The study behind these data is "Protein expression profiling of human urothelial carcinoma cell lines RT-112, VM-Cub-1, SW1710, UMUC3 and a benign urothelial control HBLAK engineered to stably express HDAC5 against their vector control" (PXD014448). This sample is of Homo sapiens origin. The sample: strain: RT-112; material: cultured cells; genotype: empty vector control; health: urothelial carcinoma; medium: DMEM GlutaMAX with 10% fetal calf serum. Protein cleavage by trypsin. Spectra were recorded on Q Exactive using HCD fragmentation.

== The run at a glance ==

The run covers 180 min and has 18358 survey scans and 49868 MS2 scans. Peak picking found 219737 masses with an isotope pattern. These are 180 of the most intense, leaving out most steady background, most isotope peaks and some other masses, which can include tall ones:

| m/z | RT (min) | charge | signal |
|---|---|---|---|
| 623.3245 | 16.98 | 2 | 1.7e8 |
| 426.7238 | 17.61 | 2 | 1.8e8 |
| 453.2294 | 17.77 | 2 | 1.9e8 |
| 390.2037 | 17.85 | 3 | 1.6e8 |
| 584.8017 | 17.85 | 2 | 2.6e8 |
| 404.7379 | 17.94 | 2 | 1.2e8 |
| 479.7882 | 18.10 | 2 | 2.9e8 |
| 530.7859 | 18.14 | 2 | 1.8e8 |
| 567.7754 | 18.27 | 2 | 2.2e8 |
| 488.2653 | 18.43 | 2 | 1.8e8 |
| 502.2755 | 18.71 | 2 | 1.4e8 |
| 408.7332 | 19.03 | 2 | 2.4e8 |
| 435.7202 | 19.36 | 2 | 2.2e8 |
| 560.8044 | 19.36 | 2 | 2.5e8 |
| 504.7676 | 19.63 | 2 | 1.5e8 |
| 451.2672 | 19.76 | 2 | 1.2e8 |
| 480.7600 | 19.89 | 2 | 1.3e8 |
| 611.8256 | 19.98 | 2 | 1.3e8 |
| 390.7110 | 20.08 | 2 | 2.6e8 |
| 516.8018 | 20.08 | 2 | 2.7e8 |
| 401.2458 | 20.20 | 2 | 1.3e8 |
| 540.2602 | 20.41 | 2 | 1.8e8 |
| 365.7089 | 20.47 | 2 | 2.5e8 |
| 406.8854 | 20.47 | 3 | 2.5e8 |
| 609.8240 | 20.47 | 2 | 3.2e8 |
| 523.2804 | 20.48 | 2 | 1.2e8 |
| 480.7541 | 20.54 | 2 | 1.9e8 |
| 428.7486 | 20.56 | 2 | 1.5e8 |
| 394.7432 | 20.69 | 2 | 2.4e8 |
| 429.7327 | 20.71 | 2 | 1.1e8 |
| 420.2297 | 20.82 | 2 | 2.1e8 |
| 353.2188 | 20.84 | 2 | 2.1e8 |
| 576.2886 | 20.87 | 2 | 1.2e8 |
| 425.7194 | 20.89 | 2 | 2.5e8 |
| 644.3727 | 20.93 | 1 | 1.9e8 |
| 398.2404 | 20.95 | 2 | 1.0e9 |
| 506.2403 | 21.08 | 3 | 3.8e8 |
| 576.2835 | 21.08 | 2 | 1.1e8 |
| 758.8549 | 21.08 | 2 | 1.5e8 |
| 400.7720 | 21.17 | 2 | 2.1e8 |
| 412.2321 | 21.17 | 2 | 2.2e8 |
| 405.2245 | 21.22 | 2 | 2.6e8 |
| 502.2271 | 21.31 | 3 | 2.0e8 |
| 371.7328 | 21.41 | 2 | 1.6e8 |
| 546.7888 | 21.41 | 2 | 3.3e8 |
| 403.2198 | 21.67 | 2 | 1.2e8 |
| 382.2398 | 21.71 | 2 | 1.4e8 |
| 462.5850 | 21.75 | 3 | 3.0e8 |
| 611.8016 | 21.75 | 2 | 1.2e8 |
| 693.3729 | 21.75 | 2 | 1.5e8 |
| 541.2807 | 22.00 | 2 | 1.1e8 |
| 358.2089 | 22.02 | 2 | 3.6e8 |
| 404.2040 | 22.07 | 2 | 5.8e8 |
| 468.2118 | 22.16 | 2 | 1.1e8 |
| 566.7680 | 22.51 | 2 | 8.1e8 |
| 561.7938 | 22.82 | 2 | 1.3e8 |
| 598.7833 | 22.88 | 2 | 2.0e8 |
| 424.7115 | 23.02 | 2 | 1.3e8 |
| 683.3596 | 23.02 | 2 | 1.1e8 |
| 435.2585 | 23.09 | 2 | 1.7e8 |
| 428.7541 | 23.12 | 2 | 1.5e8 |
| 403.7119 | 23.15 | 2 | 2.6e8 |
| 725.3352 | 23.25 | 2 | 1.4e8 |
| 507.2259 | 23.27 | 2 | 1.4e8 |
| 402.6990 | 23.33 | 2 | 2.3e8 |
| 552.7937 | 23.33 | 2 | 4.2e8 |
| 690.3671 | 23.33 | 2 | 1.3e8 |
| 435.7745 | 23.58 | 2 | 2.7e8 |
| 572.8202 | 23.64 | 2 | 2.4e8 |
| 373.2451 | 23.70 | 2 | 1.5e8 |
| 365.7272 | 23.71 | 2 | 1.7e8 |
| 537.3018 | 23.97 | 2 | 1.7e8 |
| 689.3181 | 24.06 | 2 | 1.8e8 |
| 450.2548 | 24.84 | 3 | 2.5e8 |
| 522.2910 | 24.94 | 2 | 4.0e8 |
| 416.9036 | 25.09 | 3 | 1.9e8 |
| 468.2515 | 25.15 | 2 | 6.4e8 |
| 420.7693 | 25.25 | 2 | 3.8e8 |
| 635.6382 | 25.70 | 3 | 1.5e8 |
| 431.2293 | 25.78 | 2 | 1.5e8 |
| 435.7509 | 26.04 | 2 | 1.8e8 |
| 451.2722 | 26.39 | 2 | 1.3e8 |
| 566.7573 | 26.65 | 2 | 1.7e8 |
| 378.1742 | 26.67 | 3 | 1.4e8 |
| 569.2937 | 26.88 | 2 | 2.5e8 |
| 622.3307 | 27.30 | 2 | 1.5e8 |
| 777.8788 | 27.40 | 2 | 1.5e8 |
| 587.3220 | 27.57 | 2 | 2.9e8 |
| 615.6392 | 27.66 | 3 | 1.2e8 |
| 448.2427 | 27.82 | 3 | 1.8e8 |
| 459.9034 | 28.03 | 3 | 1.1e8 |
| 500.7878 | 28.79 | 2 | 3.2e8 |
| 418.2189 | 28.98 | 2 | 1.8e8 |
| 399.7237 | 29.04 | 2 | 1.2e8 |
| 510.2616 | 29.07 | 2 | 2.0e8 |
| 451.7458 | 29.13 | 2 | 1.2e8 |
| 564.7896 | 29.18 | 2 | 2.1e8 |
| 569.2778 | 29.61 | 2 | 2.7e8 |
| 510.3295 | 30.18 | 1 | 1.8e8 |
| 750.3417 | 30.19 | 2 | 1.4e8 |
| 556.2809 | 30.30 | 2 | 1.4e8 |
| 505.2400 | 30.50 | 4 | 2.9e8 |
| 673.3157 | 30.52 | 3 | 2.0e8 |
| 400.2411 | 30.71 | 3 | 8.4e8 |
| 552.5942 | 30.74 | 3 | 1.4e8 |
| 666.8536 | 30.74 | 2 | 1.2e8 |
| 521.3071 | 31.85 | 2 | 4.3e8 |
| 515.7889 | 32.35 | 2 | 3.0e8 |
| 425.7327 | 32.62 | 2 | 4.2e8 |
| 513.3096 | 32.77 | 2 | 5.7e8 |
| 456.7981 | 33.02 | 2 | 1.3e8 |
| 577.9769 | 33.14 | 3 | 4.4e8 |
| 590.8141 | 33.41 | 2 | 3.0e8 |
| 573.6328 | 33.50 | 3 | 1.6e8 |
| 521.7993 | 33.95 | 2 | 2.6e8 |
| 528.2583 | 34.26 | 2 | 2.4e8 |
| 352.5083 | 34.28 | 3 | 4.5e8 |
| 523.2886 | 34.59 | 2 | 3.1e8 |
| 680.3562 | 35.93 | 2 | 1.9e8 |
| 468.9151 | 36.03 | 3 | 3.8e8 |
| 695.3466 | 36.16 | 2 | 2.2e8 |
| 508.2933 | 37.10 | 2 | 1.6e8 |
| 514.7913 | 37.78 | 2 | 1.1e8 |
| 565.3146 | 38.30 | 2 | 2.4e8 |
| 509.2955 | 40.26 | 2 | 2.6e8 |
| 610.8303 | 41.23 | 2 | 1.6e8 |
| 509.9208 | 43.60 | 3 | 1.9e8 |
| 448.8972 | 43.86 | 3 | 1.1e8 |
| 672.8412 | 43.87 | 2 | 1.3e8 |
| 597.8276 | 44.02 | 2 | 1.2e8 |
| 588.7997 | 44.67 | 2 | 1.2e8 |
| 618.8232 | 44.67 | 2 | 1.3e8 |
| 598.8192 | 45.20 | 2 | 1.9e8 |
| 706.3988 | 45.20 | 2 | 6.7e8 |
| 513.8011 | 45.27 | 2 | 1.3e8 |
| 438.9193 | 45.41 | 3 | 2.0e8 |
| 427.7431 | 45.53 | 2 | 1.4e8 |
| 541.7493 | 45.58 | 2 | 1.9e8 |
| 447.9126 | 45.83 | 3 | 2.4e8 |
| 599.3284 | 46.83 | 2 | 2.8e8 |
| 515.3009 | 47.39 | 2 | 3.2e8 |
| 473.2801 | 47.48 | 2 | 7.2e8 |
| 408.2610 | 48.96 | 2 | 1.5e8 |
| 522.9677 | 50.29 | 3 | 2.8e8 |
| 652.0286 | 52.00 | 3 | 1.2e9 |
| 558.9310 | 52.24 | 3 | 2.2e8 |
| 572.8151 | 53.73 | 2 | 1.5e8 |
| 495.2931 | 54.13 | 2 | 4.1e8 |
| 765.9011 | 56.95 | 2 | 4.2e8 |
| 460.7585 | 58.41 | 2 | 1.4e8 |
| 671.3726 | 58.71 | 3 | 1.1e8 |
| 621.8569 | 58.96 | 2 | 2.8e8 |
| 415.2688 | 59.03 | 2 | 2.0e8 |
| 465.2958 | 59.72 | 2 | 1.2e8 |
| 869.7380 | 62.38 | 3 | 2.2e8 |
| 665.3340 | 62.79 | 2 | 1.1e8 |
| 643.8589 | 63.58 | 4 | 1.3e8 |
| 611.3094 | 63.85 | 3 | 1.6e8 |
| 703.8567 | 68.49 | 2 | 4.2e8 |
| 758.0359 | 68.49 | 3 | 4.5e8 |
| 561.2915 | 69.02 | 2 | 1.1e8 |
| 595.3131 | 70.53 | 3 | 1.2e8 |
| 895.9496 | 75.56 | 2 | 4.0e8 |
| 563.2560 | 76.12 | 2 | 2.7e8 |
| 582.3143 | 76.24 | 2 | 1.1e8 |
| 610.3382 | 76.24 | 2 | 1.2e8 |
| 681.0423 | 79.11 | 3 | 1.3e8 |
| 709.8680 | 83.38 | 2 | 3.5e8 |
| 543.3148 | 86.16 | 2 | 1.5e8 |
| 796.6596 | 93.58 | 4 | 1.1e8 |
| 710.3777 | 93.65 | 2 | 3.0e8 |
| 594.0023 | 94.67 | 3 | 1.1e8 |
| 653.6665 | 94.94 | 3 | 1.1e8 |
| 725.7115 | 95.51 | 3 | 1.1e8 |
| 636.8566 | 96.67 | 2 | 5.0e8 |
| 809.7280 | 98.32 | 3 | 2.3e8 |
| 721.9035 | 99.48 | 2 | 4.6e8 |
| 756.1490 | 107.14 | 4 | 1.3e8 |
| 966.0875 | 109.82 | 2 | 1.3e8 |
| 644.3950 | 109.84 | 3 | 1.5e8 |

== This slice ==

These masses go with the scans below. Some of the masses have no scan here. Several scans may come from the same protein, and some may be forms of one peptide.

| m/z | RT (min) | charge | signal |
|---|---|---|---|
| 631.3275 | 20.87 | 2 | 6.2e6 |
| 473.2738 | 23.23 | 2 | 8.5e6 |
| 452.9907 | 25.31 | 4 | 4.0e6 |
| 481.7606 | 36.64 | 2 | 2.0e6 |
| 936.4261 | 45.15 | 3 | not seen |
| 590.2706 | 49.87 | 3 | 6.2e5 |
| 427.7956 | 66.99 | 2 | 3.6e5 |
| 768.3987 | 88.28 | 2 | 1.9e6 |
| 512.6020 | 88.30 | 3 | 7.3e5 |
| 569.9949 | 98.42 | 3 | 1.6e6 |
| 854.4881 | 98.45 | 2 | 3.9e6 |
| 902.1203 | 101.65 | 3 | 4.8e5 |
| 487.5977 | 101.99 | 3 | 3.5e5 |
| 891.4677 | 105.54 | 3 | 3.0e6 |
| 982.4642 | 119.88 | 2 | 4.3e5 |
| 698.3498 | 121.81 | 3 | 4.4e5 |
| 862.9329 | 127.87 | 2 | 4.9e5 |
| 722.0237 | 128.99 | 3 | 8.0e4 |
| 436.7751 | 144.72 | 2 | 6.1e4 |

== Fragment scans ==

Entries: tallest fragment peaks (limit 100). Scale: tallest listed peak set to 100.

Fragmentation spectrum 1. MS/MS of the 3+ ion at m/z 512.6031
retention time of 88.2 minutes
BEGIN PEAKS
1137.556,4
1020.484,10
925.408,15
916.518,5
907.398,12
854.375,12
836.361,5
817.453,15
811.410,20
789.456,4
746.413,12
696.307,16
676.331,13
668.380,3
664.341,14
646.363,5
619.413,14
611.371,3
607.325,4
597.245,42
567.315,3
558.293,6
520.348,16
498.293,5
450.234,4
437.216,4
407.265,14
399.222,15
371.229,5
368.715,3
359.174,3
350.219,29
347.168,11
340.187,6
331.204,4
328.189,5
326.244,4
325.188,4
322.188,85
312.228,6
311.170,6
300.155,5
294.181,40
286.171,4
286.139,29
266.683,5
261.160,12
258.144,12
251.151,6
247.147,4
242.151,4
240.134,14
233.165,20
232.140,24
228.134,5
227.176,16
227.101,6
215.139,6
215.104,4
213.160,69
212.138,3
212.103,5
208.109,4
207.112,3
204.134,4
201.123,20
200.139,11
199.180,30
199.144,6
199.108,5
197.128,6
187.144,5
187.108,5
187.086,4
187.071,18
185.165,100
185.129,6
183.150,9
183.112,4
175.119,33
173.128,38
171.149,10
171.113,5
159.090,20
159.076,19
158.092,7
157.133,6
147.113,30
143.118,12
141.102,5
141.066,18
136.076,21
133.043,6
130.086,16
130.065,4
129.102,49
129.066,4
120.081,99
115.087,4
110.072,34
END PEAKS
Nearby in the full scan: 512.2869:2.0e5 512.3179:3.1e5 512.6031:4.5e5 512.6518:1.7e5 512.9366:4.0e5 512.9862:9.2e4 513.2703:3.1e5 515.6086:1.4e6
Interpreted peaks:
m/z 175.119: y1
m/z 322.188: y2
m/z 437.216: y3
m/z 597.245: y4
m/z 696.307: y5
m/z 854.375: y7
m/z 925.408: y8
m/z 1137.556: y10
m/z 187.071: b2
m/z 286.139: b3
m/z 399.222: b4
m/z 498.293: b5
m/z 611.371: b6
m/z 158.092: y1-NH3
m/z 836.361: y7-H2O
m/z 907.398: y8-H2O
m/z 1020.484: y9-H2O
m/z 159.076: a2
m/z 258.144: a3
m/z 371.229: a4
m/z 242.151: int. LAG
m/z 312.228: int. VIV
m/z 326.244: int. IVL
m/z 120.081: Imm-F
m/z 133.043: Imm-C(cam)
Peptide: ADVIVLAGTVC[Carbamidomethyl]DFR
ID confidence: very strong
Runners-up: none found
From: 2-hydroxyacyl-CoA lyase 2 (ILVBL, A1L0T0)
Likely co-fragmented peptide: VLHPLEGAVVIIFK [z=3] - y1 147.113, b2 213.160, y2 294.181, b3 350.219, y3 407.265, y4 520.348, y5 619.413, b7 746.413, b8 817.453, b9 916.518

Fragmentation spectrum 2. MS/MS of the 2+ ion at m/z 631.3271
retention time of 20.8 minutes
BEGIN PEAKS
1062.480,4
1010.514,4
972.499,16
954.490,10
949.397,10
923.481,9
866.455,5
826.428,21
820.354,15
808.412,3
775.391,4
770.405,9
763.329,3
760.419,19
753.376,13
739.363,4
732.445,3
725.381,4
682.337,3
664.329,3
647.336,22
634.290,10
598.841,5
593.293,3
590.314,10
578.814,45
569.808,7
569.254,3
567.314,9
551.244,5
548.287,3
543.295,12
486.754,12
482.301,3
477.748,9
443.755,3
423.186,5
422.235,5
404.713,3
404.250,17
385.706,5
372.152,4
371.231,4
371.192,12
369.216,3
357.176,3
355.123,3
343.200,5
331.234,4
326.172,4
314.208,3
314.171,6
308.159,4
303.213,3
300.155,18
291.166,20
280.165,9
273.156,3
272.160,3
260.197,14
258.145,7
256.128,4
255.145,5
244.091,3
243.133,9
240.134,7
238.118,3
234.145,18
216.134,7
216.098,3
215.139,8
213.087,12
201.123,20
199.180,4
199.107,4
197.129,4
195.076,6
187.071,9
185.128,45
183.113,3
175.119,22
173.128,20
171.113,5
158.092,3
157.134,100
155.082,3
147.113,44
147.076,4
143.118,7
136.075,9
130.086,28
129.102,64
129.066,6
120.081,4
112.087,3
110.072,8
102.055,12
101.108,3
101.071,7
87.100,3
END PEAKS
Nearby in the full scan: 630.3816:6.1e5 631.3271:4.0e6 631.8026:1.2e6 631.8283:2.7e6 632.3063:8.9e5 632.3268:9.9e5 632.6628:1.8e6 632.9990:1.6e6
Interpreted peaks:
m/z 147.113: y1
m/z 234.145: y2
m/z 291.166: y3
m/z 404.250: y4
m/z 590.314: y6
m/z 647.336: y7
m/z 760.419: y8
m/z 185.128: b2
m/z 314.171: b3
m/z 129.102: y1-H2O
m/z 130.086: y1-NH3
m/z 216.134: y2-H2O
m/z 273.156: y3-H2O
m/z 157.134: a2
m/z 240.134: int. LGS-H2O
m/z 244.091: int. GGE
m/z 258.145: int. LGS
m/z 300.155: int. GEL
m/z 357.176: int. LGGE
m/z 101.108: Imm-K
m/z 102.055: Imm-E
Peptide: AIEM[Carbamidomethyl]LGGELGSK
ID confidence: very weak
Runners-up: [Carbamidomethyl]-AIEMLGGELGSK (very weak); AIE[Carbamidomethyl]MLGGELGSK (very weak)
From: Fumarate hydratase, mitochondrial (FH, P07954), if the peptide is right

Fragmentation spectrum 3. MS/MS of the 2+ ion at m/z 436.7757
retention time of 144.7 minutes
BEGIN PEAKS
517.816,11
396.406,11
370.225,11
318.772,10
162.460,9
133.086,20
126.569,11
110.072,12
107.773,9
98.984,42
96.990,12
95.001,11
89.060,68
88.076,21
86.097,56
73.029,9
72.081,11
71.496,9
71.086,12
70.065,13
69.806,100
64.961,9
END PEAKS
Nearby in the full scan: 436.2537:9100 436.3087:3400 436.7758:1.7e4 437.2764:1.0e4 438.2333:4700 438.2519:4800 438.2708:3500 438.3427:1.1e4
Interpreted peaks:
m/z 370.225: b3
m/z 72.081: Imm-V
m/z 86.097: Imm-L/I
Peptide: NRVKSLR
ID confidence: weak
Runners-up: none found
From: Solute carrier family 12 member 3 (SLC12A3, P55017), if the peptide is right

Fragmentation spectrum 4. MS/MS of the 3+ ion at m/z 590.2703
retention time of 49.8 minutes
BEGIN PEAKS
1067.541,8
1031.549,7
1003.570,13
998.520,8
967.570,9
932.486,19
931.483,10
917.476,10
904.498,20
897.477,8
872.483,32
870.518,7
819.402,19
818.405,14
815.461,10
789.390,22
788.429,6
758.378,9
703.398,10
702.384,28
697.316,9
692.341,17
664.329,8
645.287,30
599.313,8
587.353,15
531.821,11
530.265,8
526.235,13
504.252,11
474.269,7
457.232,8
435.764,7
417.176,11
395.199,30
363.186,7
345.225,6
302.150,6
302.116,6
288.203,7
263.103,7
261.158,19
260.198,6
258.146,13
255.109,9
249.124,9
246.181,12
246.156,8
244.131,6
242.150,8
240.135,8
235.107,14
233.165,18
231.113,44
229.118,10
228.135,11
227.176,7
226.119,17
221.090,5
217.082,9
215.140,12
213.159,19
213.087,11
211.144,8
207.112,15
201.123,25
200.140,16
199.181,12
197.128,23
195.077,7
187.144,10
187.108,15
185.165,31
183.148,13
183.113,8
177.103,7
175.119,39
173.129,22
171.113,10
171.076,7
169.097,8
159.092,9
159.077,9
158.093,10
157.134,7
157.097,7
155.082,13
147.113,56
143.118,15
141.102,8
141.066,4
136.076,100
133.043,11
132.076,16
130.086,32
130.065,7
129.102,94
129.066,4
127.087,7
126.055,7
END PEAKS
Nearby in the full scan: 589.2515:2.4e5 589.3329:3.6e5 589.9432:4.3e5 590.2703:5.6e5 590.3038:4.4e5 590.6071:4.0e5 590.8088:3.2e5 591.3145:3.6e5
Interpreted peaks:
m/z 147.113: y1
m/z 363.186: y3
m/z 599.313: y5
m/z 897.477: y8
m/z 998.520: y9
m/z 129.102: y1-H2O
m/z 130.086: y1-NH3
m/z 244.131: y2-H2O
m/z 133.043: Imm-C(cam)
Peptide: NC[Carbamidomethyl]DFSFTGLQHVTDK
ID confidence: strong
Runners-up: none found
From: tRNA N6-adenosine threonylcarbamoyltransferase, mitochondrial (OSGEPL1, Q9H4B0)

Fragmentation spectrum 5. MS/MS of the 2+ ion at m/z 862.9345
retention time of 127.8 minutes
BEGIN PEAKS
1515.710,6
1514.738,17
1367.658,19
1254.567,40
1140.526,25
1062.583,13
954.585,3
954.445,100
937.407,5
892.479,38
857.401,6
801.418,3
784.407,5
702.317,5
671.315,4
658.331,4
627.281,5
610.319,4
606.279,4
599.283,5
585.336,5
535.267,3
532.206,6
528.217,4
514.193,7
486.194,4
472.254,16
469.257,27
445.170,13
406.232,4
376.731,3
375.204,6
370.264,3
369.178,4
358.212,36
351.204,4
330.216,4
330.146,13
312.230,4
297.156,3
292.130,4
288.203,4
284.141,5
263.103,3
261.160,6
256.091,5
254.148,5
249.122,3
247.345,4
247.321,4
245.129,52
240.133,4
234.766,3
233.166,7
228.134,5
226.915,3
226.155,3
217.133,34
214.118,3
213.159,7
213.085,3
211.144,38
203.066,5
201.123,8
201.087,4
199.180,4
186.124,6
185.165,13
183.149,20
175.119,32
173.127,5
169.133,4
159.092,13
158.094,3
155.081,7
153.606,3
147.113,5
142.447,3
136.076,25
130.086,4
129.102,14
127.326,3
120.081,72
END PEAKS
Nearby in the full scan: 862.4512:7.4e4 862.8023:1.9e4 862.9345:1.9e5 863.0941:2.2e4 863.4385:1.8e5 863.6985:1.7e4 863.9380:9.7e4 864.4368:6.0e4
Interpreted peaks:
m/z 175.119: y1
m/z 469.257: y3
m/z 671.315: y5
m/z 857.401: y6
m/z 954.445: y7
m/z 1140.526: y8
m/z 1254.567: y9
m/z 1367.658: y10
m/z 211.144: b2
m/z 358.212: b3
m/z 585.336: b5
m/z 158.094: y1-NH3
m/z 183.149: a2
m/z 330.216: a3
m/z 203.066: int. SD
m/z 217.133: int. PF-CO
m/z 228.134: int. IN
m/z 233.166: int. FI-CO
m/z 245.129: int. PF
m/z 261.160: int. FI
m/z 263.103: int. DF
m/z 284.141: int. WP
m/z 375.204: int. FIN
m/z 472.254: int. PFIN
m/z 658.331: int. PFINW
m/z 120.081: Imm-F
m/z 159.092: Imm-W
Peptide: IPFINWPWSDFFR
ID confidence: very strong
Runners-up: none found
From: Proteolipid protein 2 (PLP2, Q04941)

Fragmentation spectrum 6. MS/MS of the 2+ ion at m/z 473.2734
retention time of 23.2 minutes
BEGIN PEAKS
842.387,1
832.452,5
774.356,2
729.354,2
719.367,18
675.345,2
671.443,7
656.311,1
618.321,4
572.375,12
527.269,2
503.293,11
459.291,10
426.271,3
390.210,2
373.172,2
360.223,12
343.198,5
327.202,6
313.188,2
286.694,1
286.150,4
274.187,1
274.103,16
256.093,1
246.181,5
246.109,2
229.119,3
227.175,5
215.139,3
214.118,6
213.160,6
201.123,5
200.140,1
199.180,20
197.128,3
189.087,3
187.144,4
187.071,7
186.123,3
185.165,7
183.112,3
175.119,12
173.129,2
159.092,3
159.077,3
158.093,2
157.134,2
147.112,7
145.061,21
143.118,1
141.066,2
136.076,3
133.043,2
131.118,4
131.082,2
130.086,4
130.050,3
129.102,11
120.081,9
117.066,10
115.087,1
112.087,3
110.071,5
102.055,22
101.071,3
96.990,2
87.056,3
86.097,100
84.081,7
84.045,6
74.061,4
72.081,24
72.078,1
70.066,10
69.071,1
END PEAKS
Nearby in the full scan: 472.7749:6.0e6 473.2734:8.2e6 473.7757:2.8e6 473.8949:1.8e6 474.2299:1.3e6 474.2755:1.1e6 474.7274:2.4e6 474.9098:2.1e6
Interpreted peaks:
m/z 175.119: y1
m/z 503.293: y4
m/z 618.321: y5
m/z 719.367: y6
m/z 832.452: y7
m/z 227.175: b2
m/z 158.093: y1-NH3
m/z 286.150: y2-NH3
m/z 199.180: a2
m/z 74.061: Imm-T
m/z 84.045: Imm-Q-NH3
m/z 86.097: Imm-L/I
m/z 101.071: Imm-Q
m/z 112.087: Imm-R-NH3
Peptide: ILTDSIQR
ID confidence: strong
Runners-up: none found
From: Endoplasmic reticulum metallopeptidase 1 (ERMP1, Q7Z2K6)
Likely co-fragmented peptide: SGEVLVNVK [z=2] - b2 145.061, y1 147.112, y2 246.181, b3 274.103, y3 360.223, b4 373.172, y4 459.291, y5 572.375, y6 671.443

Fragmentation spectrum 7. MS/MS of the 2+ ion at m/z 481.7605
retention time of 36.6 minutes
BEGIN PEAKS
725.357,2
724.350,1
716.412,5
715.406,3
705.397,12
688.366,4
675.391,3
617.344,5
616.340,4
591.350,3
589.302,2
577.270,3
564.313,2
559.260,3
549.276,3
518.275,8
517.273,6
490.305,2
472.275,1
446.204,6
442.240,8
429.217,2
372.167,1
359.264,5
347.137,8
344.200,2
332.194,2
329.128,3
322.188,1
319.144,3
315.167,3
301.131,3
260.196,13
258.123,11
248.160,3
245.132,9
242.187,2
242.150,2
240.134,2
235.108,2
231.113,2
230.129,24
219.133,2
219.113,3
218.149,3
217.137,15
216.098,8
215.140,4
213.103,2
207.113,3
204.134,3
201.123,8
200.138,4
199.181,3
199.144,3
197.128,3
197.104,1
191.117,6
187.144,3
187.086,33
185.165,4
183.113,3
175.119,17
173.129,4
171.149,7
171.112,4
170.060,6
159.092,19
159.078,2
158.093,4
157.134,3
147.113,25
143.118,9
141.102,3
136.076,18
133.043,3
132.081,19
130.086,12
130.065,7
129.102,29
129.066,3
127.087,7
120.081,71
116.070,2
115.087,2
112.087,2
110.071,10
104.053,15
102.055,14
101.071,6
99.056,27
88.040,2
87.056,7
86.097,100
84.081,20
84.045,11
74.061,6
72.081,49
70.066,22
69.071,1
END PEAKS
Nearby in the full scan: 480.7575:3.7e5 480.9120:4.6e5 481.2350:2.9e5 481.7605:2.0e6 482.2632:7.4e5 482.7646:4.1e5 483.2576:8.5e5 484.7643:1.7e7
Interpreted peaks:
m/z 147.113: y1
m/z 260.196: y2
m/z 359.264: y3
m/z 490.305: y4
m/z 591.350: y5
m/z 705.397: y6
m/z 258.123: b2
m/z 372.167: b3
m/z 129.102: y1-H2O
m/z 130.086: y1-NH3
m/z 242.187: y2-H2O
m/z 688.366: y6-NH3
m/z 344.200: y6-H2O²⁺
m/z 230.129: a2
m/z 329.128: int. NTM-H2O
m/z 347.137: int. NTM
m/z 446.204: int. NTMV
m/z 72.081: Imm-V
m/z 74.061: Imm-T
m/z 84.081: Imm-K-NH3
m/z 86.097: Imm-L/I
m/z 87.056: Imm-N
m/z 104.053: Imm-M
m/z 159.092: Imm-W
Peptide: AWNTMVLK
ID confidence: very strong
Runners-up: none found
From: Glycogen phosphorylase, liver form (PYGL, P06737)

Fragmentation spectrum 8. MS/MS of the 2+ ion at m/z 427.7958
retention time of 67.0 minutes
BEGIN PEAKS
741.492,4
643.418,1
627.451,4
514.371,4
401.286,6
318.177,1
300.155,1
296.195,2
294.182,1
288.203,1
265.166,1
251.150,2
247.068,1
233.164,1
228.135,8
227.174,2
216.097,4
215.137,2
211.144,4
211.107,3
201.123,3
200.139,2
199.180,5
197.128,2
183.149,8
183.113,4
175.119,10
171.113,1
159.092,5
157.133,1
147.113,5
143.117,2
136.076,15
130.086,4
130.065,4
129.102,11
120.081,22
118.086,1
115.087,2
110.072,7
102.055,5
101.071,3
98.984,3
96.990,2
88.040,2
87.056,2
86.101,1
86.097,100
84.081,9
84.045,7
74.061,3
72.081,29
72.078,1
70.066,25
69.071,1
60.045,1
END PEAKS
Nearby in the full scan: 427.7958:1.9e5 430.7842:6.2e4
Interpreted peaks:
m/z 175.119: y1
m/z 288.203: y2
m/z 401.286: y3
m/z 514.371: y4
m/z 627.451: y5
m/z 741.492: y6
m/z 228.135: b2
m/z 211.107: b2-NH3
m/z 200.139: a2
m/z 86.097: Imm-L/I
m/z 87.056: Imm-N
Peptide: LNLILIR
ID confidence: strong
Runners-up: LNLLLLR (very weak)
From: Protein ABHD13 (ABHD13, Q7L211) (or a close relative)

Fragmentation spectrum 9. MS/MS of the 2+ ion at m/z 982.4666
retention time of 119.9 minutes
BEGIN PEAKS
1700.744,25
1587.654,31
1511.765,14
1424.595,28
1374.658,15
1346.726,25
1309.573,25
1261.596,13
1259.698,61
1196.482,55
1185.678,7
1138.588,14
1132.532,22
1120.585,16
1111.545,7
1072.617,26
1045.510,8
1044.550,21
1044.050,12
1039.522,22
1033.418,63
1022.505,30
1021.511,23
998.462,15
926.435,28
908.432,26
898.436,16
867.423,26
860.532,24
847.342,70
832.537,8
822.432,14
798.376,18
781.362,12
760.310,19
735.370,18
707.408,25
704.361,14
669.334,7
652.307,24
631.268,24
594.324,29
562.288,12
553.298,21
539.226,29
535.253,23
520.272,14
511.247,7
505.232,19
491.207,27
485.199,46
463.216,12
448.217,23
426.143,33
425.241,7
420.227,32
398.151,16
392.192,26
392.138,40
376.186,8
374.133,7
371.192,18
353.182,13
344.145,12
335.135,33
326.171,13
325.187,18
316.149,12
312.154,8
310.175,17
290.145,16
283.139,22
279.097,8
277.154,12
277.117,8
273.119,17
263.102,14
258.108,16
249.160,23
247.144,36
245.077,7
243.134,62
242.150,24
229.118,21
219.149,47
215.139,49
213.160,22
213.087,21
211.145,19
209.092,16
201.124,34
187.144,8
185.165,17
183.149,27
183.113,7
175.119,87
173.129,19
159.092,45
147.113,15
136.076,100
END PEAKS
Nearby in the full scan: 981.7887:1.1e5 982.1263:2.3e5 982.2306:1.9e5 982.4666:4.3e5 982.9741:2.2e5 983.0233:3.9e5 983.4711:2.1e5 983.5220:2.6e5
Interpreted peaks:
m/z 147.113: y1
m/z 420.227: y3
m/z 535.253: y4
m/z 735.370: y6
m/z 898.436: y7
m/z 1045.510: y8
m/z 1132.532: y9
m/z 1374.658: y11
m/z 247.144: b2
m/z 376.186: b3
m/z 491.207: b4
m/z 219.149: a2
m/z 463.216: a4
m/z 136.076: Imm-Y
Peptide: VFEDVLESFYSIDC[Carbamidomethyl]IK
ID confidence: strong
Runners-up: none found
From: PAX3- and PAX7-binding protein 1 (PAXBP1, Q9Y5B6)

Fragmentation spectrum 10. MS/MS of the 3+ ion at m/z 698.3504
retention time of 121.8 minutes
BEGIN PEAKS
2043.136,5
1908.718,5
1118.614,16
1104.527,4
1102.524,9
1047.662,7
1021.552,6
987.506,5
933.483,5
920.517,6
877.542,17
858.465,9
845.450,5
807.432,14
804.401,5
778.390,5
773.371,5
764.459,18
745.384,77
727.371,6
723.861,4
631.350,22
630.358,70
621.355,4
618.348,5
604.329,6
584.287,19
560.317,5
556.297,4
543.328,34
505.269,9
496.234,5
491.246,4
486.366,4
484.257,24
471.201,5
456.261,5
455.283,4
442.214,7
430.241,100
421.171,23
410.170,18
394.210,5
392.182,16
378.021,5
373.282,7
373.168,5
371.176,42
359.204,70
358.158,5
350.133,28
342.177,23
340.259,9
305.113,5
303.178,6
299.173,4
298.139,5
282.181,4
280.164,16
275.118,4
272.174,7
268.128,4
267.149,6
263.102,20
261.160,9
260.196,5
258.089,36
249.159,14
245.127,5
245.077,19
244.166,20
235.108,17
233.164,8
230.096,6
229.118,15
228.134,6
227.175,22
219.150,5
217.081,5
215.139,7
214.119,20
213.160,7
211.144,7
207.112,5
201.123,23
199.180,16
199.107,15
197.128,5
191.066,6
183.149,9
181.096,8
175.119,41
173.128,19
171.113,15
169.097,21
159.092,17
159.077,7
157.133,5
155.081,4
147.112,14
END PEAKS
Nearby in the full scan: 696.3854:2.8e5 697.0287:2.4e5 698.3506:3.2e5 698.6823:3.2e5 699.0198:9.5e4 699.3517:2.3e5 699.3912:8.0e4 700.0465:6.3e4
Interpreted peaks:
m/z 175.119: y1
m/z 359.204: y3
m/z 430.241: y4
m/z 543.328: y5
m/z 630.358: y6
m/z 745.384: y7
m/z 858.465: y8
m/z 987.506: y9
m/z 214.119: b3
m/z 471.201: b5
m/z 584.287: b6
m/z 245.127: y2-NH3
m/z 342.177: y3-NH3
m/z 207.112: y4-NH3²⁺
m/z 727.371: y7-H2O
m/z 282.181: int. LAP
m/z 358.158: int. DEL
m/z 371.176: int. PC[Carbamidomethyl]I
m/z 410.170: int. FFD
m/z 442.214: int. APC[Carbamidomethyl]I
m/z 484.257: int. PC[Carbamidomethyl]II
m/z 778.390: int. PC[Carbamidomethyl]IIFF
Peptide: AAAPC[Carbamidomethyl]IIFFDELDSLAPSR
ID confidence: very strong
Runners-up: none found
From: Peroxisomal ATPase PEX6 (PEX6, Q13608)

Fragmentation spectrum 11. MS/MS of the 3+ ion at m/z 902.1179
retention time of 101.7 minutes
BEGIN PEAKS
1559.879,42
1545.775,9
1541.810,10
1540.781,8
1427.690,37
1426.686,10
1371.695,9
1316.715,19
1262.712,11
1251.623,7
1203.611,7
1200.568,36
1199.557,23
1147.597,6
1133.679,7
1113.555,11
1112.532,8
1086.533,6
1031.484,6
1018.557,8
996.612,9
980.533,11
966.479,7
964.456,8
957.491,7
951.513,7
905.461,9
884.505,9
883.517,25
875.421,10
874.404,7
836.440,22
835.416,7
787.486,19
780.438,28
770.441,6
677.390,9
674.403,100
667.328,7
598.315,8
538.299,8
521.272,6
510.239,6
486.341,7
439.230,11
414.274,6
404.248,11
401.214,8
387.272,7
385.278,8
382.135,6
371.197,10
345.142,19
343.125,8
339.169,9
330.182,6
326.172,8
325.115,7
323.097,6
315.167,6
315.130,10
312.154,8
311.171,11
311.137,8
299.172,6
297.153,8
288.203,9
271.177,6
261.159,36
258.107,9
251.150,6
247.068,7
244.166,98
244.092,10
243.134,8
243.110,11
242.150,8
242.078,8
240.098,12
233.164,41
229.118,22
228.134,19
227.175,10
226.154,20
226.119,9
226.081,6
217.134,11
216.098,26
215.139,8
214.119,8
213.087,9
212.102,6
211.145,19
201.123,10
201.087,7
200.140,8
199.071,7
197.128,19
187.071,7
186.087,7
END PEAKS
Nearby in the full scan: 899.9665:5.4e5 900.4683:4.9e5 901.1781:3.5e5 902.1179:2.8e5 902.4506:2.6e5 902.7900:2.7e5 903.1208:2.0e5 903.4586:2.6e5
Interpreted peaks:
m/z 244.166: y2
m/z 414.274: y4
m/z 770.441: y7
m/z 883.517: y8
m/z 996.612: y9
m/z 1133.679: y10
m/z 1262.712: y11
m/z 1559.879: y14
m/z 780.438: y14²⁺
m/z 951.513: y18²⁺
m/z 226.154: y2-H2O
m/z 836.440: y15-NH3²⁺
m/z 242.078: b3-H2O
m/z 343.125: b4-H2O
m/z 186.087: int. GAG
m/z 214.119: int. GGV
m/z 240.098: int. GEA-H2O
m/z 243.110: int. GAGG
m/z 258.107: int. GEA
m/z 299.172: int. IQG
m/z 315.130: int. GEAG
m/z 326.172: int. VEP
Peptide: GDSTGEAGAGGGVEPSLEHLLDIQGLPK
ID confidence: strong
Runners-up: none found
From: Transmembrane and ubiquitin-like domain-containing protein 2 (TMUB2, Q71RG4)

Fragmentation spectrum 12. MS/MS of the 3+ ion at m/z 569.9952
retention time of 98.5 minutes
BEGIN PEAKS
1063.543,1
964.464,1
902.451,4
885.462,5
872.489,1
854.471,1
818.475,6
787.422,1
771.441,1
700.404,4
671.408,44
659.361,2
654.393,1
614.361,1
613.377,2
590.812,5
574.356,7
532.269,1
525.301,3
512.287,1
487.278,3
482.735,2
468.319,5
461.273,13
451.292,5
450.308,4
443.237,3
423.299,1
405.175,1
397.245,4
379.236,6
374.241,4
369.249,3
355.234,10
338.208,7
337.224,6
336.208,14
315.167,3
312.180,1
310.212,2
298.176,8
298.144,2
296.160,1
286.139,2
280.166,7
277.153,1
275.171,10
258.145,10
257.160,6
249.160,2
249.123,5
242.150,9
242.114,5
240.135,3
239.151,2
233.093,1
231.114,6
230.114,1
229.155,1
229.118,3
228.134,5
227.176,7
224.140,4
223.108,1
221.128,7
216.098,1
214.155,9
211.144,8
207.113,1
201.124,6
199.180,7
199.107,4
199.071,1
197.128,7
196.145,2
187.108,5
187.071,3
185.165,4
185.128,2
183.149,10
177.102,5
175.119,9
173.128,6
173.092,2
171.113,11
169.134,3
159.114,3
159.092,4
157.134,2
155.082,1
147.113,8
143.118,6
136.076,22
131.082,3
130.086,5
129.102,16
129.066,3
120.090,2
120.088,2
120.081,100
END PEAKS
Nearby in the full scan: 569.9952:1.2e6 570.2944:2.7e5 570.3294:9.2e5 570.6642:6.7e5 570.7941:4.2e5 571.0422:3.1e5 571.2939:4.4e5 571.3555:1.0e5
Interpreted peaks:
m/z 147.113: y1
m/z 275.171: y2
m/z 374.241: y3
m/z 461.273: y4
m/z 574.356: y5
m/z 671.408: y6
m/z 336.208: y6²⁺
m/z 818.475: y7
m/z 242.150: b2
m/z 355.234: b3
m/z 468.319: b4
m/z 129.102: y1-H2O
m/z 130.086: y1-NH3
m/z 257.160: y2-H2O
m/z 258.145: y2-NH3
m/z 224.140: b2-H2O
m/z 337.224: b3-H2O
m/z 338.208: b3-NH3
m/z 450.308: b4-H2O
m/z 451.292: b4-NH3
m/z 613.377: b5-H2O
m/z 614.361: b5-NH3
m/z 700.404: b6-H2O
m/z 771.441: b7-H2O
m/z 872.489: b8-H2O
m/z 214.155: a2
m/z 155.082: int. AT-H2O
m/z 159.114: int. SV-CO
m/z 173.092: int. AT
m/z 173.128: int. LS-CO
m/z 183.149: int. PL-CO
m/z 187.108: int. SV
m/z 199.180: int. IL-CO
m/z 201.124: int. LS
m/z 211.144: int. PL
m/z 221.128: int. TF-CO
m/z 227.176: int. IL
m/z 228.134: int. VQ
m/z 231.114: int. TF-H2O
m/z 249.123: int. TF
m/z 249.160: int. LY-CO
m/z 277.153: int. LY
m/z 280.166: int. PLS-H2O
m/z 298.176: int. PLS
m/z 315.167: int. SVQ
m/z 397.245: int. PLSV
m/z 525.301: int. PLSVQ
m/z 120.081: Imm-F
m/z 136.076: Imm-Y
Peptide: QILLYSATFPLSVQK
ID confidence: very strong
Runners-up: none found
From: Probable ATP-dependent RNA helicase DDX6 (DDX6, P26196)

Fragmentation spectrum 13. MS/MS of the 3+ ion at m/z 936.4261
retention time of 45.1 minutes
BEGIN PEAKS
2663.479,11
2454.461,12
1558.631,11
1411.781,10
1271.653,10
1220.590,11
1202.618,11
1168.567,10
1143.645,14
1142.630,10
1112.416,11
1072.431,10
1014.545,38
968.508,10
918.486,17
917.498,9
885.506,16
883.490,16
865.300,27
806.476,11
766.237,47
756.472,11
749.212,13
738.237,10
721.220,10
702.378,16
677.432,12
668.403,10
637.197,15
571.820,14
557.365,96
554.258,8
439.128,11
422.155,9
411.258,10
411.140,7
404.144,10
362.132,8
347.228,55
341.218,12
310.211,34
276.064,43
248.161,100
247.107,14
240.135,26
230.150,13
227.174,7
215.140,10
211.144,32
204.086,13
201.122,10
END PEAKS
Interpreted peaks: none
Peptide: unassigned

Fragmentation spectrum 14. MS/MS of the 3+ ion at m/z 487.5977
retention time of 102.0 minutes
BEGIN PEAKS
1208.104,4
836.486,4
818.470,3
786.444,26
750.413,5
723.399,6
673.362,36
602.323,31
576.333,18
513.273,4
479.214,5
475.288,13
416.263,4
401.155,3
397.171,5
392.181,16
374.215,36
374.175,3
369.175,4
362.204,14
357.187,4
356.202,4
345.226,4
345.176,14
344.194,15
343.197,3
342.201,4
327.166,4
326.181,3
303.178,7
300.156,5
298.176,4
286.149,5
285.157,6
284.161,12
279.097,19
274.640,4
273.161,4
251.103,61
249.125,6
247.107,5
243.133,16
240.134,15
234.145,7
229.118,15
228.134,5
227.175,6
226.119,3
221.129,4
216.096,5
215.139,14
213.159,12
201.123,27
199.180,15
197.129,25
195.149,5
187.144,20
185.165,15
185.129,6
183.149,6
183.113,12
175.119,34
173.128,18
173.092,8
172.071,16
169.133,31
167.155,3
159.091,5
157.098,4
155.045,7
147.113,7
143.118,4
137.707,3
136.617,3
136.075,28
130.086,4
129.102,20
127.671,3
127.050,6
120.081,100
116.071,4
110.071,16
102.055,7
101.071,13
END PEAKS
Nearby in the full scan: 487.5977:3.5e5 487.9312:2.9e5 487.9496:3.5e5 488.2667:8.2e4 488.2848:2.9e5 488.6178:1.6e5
Interpreted peaks:
m/z 175.119: y1
m/z 303.178: y2
m/z 374.215: y3
m/z 602.323: y5
m/z 673.362: y6
m/z 786.444: y7
m/z 279.097: b2
m/z 392.181: b3
m/z 479.214: b4
m/z 286.149: y2-NH3
m/z 356.202: y3-H2O
m/z 357.187: y3-NH3
m/z 374.175: b3-H2O
m/z 251.103: a2
m/z 284.161: int. SPV
m/z 298.176: int. LSP
m/z 300.156: int. LAD
m/z 101.071: Imm-Q
m/z 136.075: Imm-Y
Peptide: DYLSPVLADLAQR
ID confidence: very strong
Runners-up: none found
From: Ribosome-releasing factor 2, mitochondrial (GFM2, Q969S9)

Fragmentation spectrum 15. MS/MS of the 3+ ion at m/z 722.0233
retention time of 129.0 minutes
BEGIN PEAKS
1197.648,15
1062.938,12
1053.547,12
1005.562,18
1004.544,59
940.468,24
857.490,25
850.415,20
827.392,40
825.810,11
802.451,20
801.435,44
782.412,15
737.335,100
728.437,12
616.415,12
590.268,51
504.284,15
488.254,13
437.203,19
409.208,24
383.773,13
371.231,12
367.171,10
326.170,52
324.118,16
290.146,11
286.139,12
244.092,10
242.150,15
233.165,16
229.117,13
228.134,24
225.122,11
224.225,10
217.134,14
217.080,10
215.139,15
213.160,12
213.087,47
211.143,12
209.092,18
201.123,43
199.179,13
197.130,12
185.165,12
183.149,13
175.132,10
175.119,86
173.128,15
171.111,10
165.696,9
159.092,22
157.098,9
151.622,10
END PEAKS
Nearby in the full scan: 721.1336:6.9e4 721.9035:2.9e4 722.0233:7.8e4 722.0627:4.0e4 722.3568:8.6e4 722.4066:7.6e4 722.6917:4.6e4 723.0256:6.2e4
Interpreted peaks:
m/z 175.119: y1
m/z 290.146: y2
m/z 590.268: y4
m/z 737.335: y5
m/z 850.415: y6
m/z 209.092: b2
m/z 324.118: b3
m/z 437.203: b4
m/z 827.392: b7
m/z 940.468: b8
m/z 1053.547: b9
m/z 409.208: a4
m/z 326.170: int. PDL
m/z 488.254: int. IINM[Oxidation]
m/z 504.284: int. DLFK
Peptide: [Gln->pyro-Glu]-QPDLFKDIINM[Oxidation]LFYHDR
ID confidence: very strong
Runners-up: none found
From: Glycogen phosphorylase, liver form (PYGL, P06737)

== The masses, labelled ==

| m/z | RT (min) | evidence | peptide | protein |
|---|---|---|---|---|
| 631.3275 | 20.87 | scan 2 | AIEM[Carbamidomethyl]LGGELGSK (only a guess) | FH, if the peptide is right |
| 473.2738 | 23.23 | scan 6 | ILTDSIQR | ERMP1 |
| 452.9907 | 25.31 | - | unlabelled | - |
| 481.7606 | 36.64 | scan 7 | AWNTMVLK | PYGL |
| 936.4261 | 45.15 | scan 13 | unlabelled | - |
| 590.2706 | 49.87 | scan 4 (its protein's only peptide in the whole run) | NC[Carbamidomethyl]DFSFTGLQHVTDK | OSGEPL1 (rests on one peptide) |
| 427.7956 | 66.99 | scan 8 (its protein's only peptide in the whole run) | LNLILIR | ABHD13 (or a close relative) (rests on one peptide) |
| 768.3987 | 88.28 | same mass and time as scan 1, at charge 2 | ADVIVLAGTVC[Carbamidomethyl]DFR | ILVBL |
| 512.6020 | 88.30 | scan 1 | ADVIVLAGTVC[Carbamidomethyl]DFR | ILVBL |
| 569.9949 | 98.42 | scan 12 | QILLYSATFPLSVQK | DDX6 |
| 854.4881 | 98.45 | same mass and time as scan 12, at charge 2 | QILLYSATFPLSVQK | DDX6 |
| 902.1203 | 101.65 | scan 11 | GDSTGEAGAGGGVEPSLEHLLDIQGLPK | TMUB2 |
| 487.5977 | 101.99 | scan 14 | DYLSPVLADLAQR | GFM2 |
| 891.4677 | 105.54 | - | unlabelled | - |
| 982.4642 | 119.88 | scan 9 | VFEDVLESFYSIDC[Carbamidomethyl]IK | PAXBP1 |
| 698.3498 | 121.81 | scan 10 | AAAPC[Carbamidomethyl]IIFFDELDSLAPSR | PEX6 |
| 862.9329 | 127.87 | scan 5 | IPFINWPWSDFFR | PLP2 |
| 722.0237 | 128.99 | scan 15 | [Gln->pyro-Glu]-QPDLFKDIINM[Oxidation]LFYHDR | PYGL |
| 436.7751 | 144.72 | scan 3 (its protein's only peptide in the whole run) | NRVKSLR (uncertain) | SLC12A3, if the peptide is right (rests on one peptide) |

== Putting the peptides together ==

- Scans 7 and 15: 2 peptides of Glycogen phosphorylase, liver form (PYGL, P06737). These scans cover residues 755-771 and 797-804 of its 847 residues.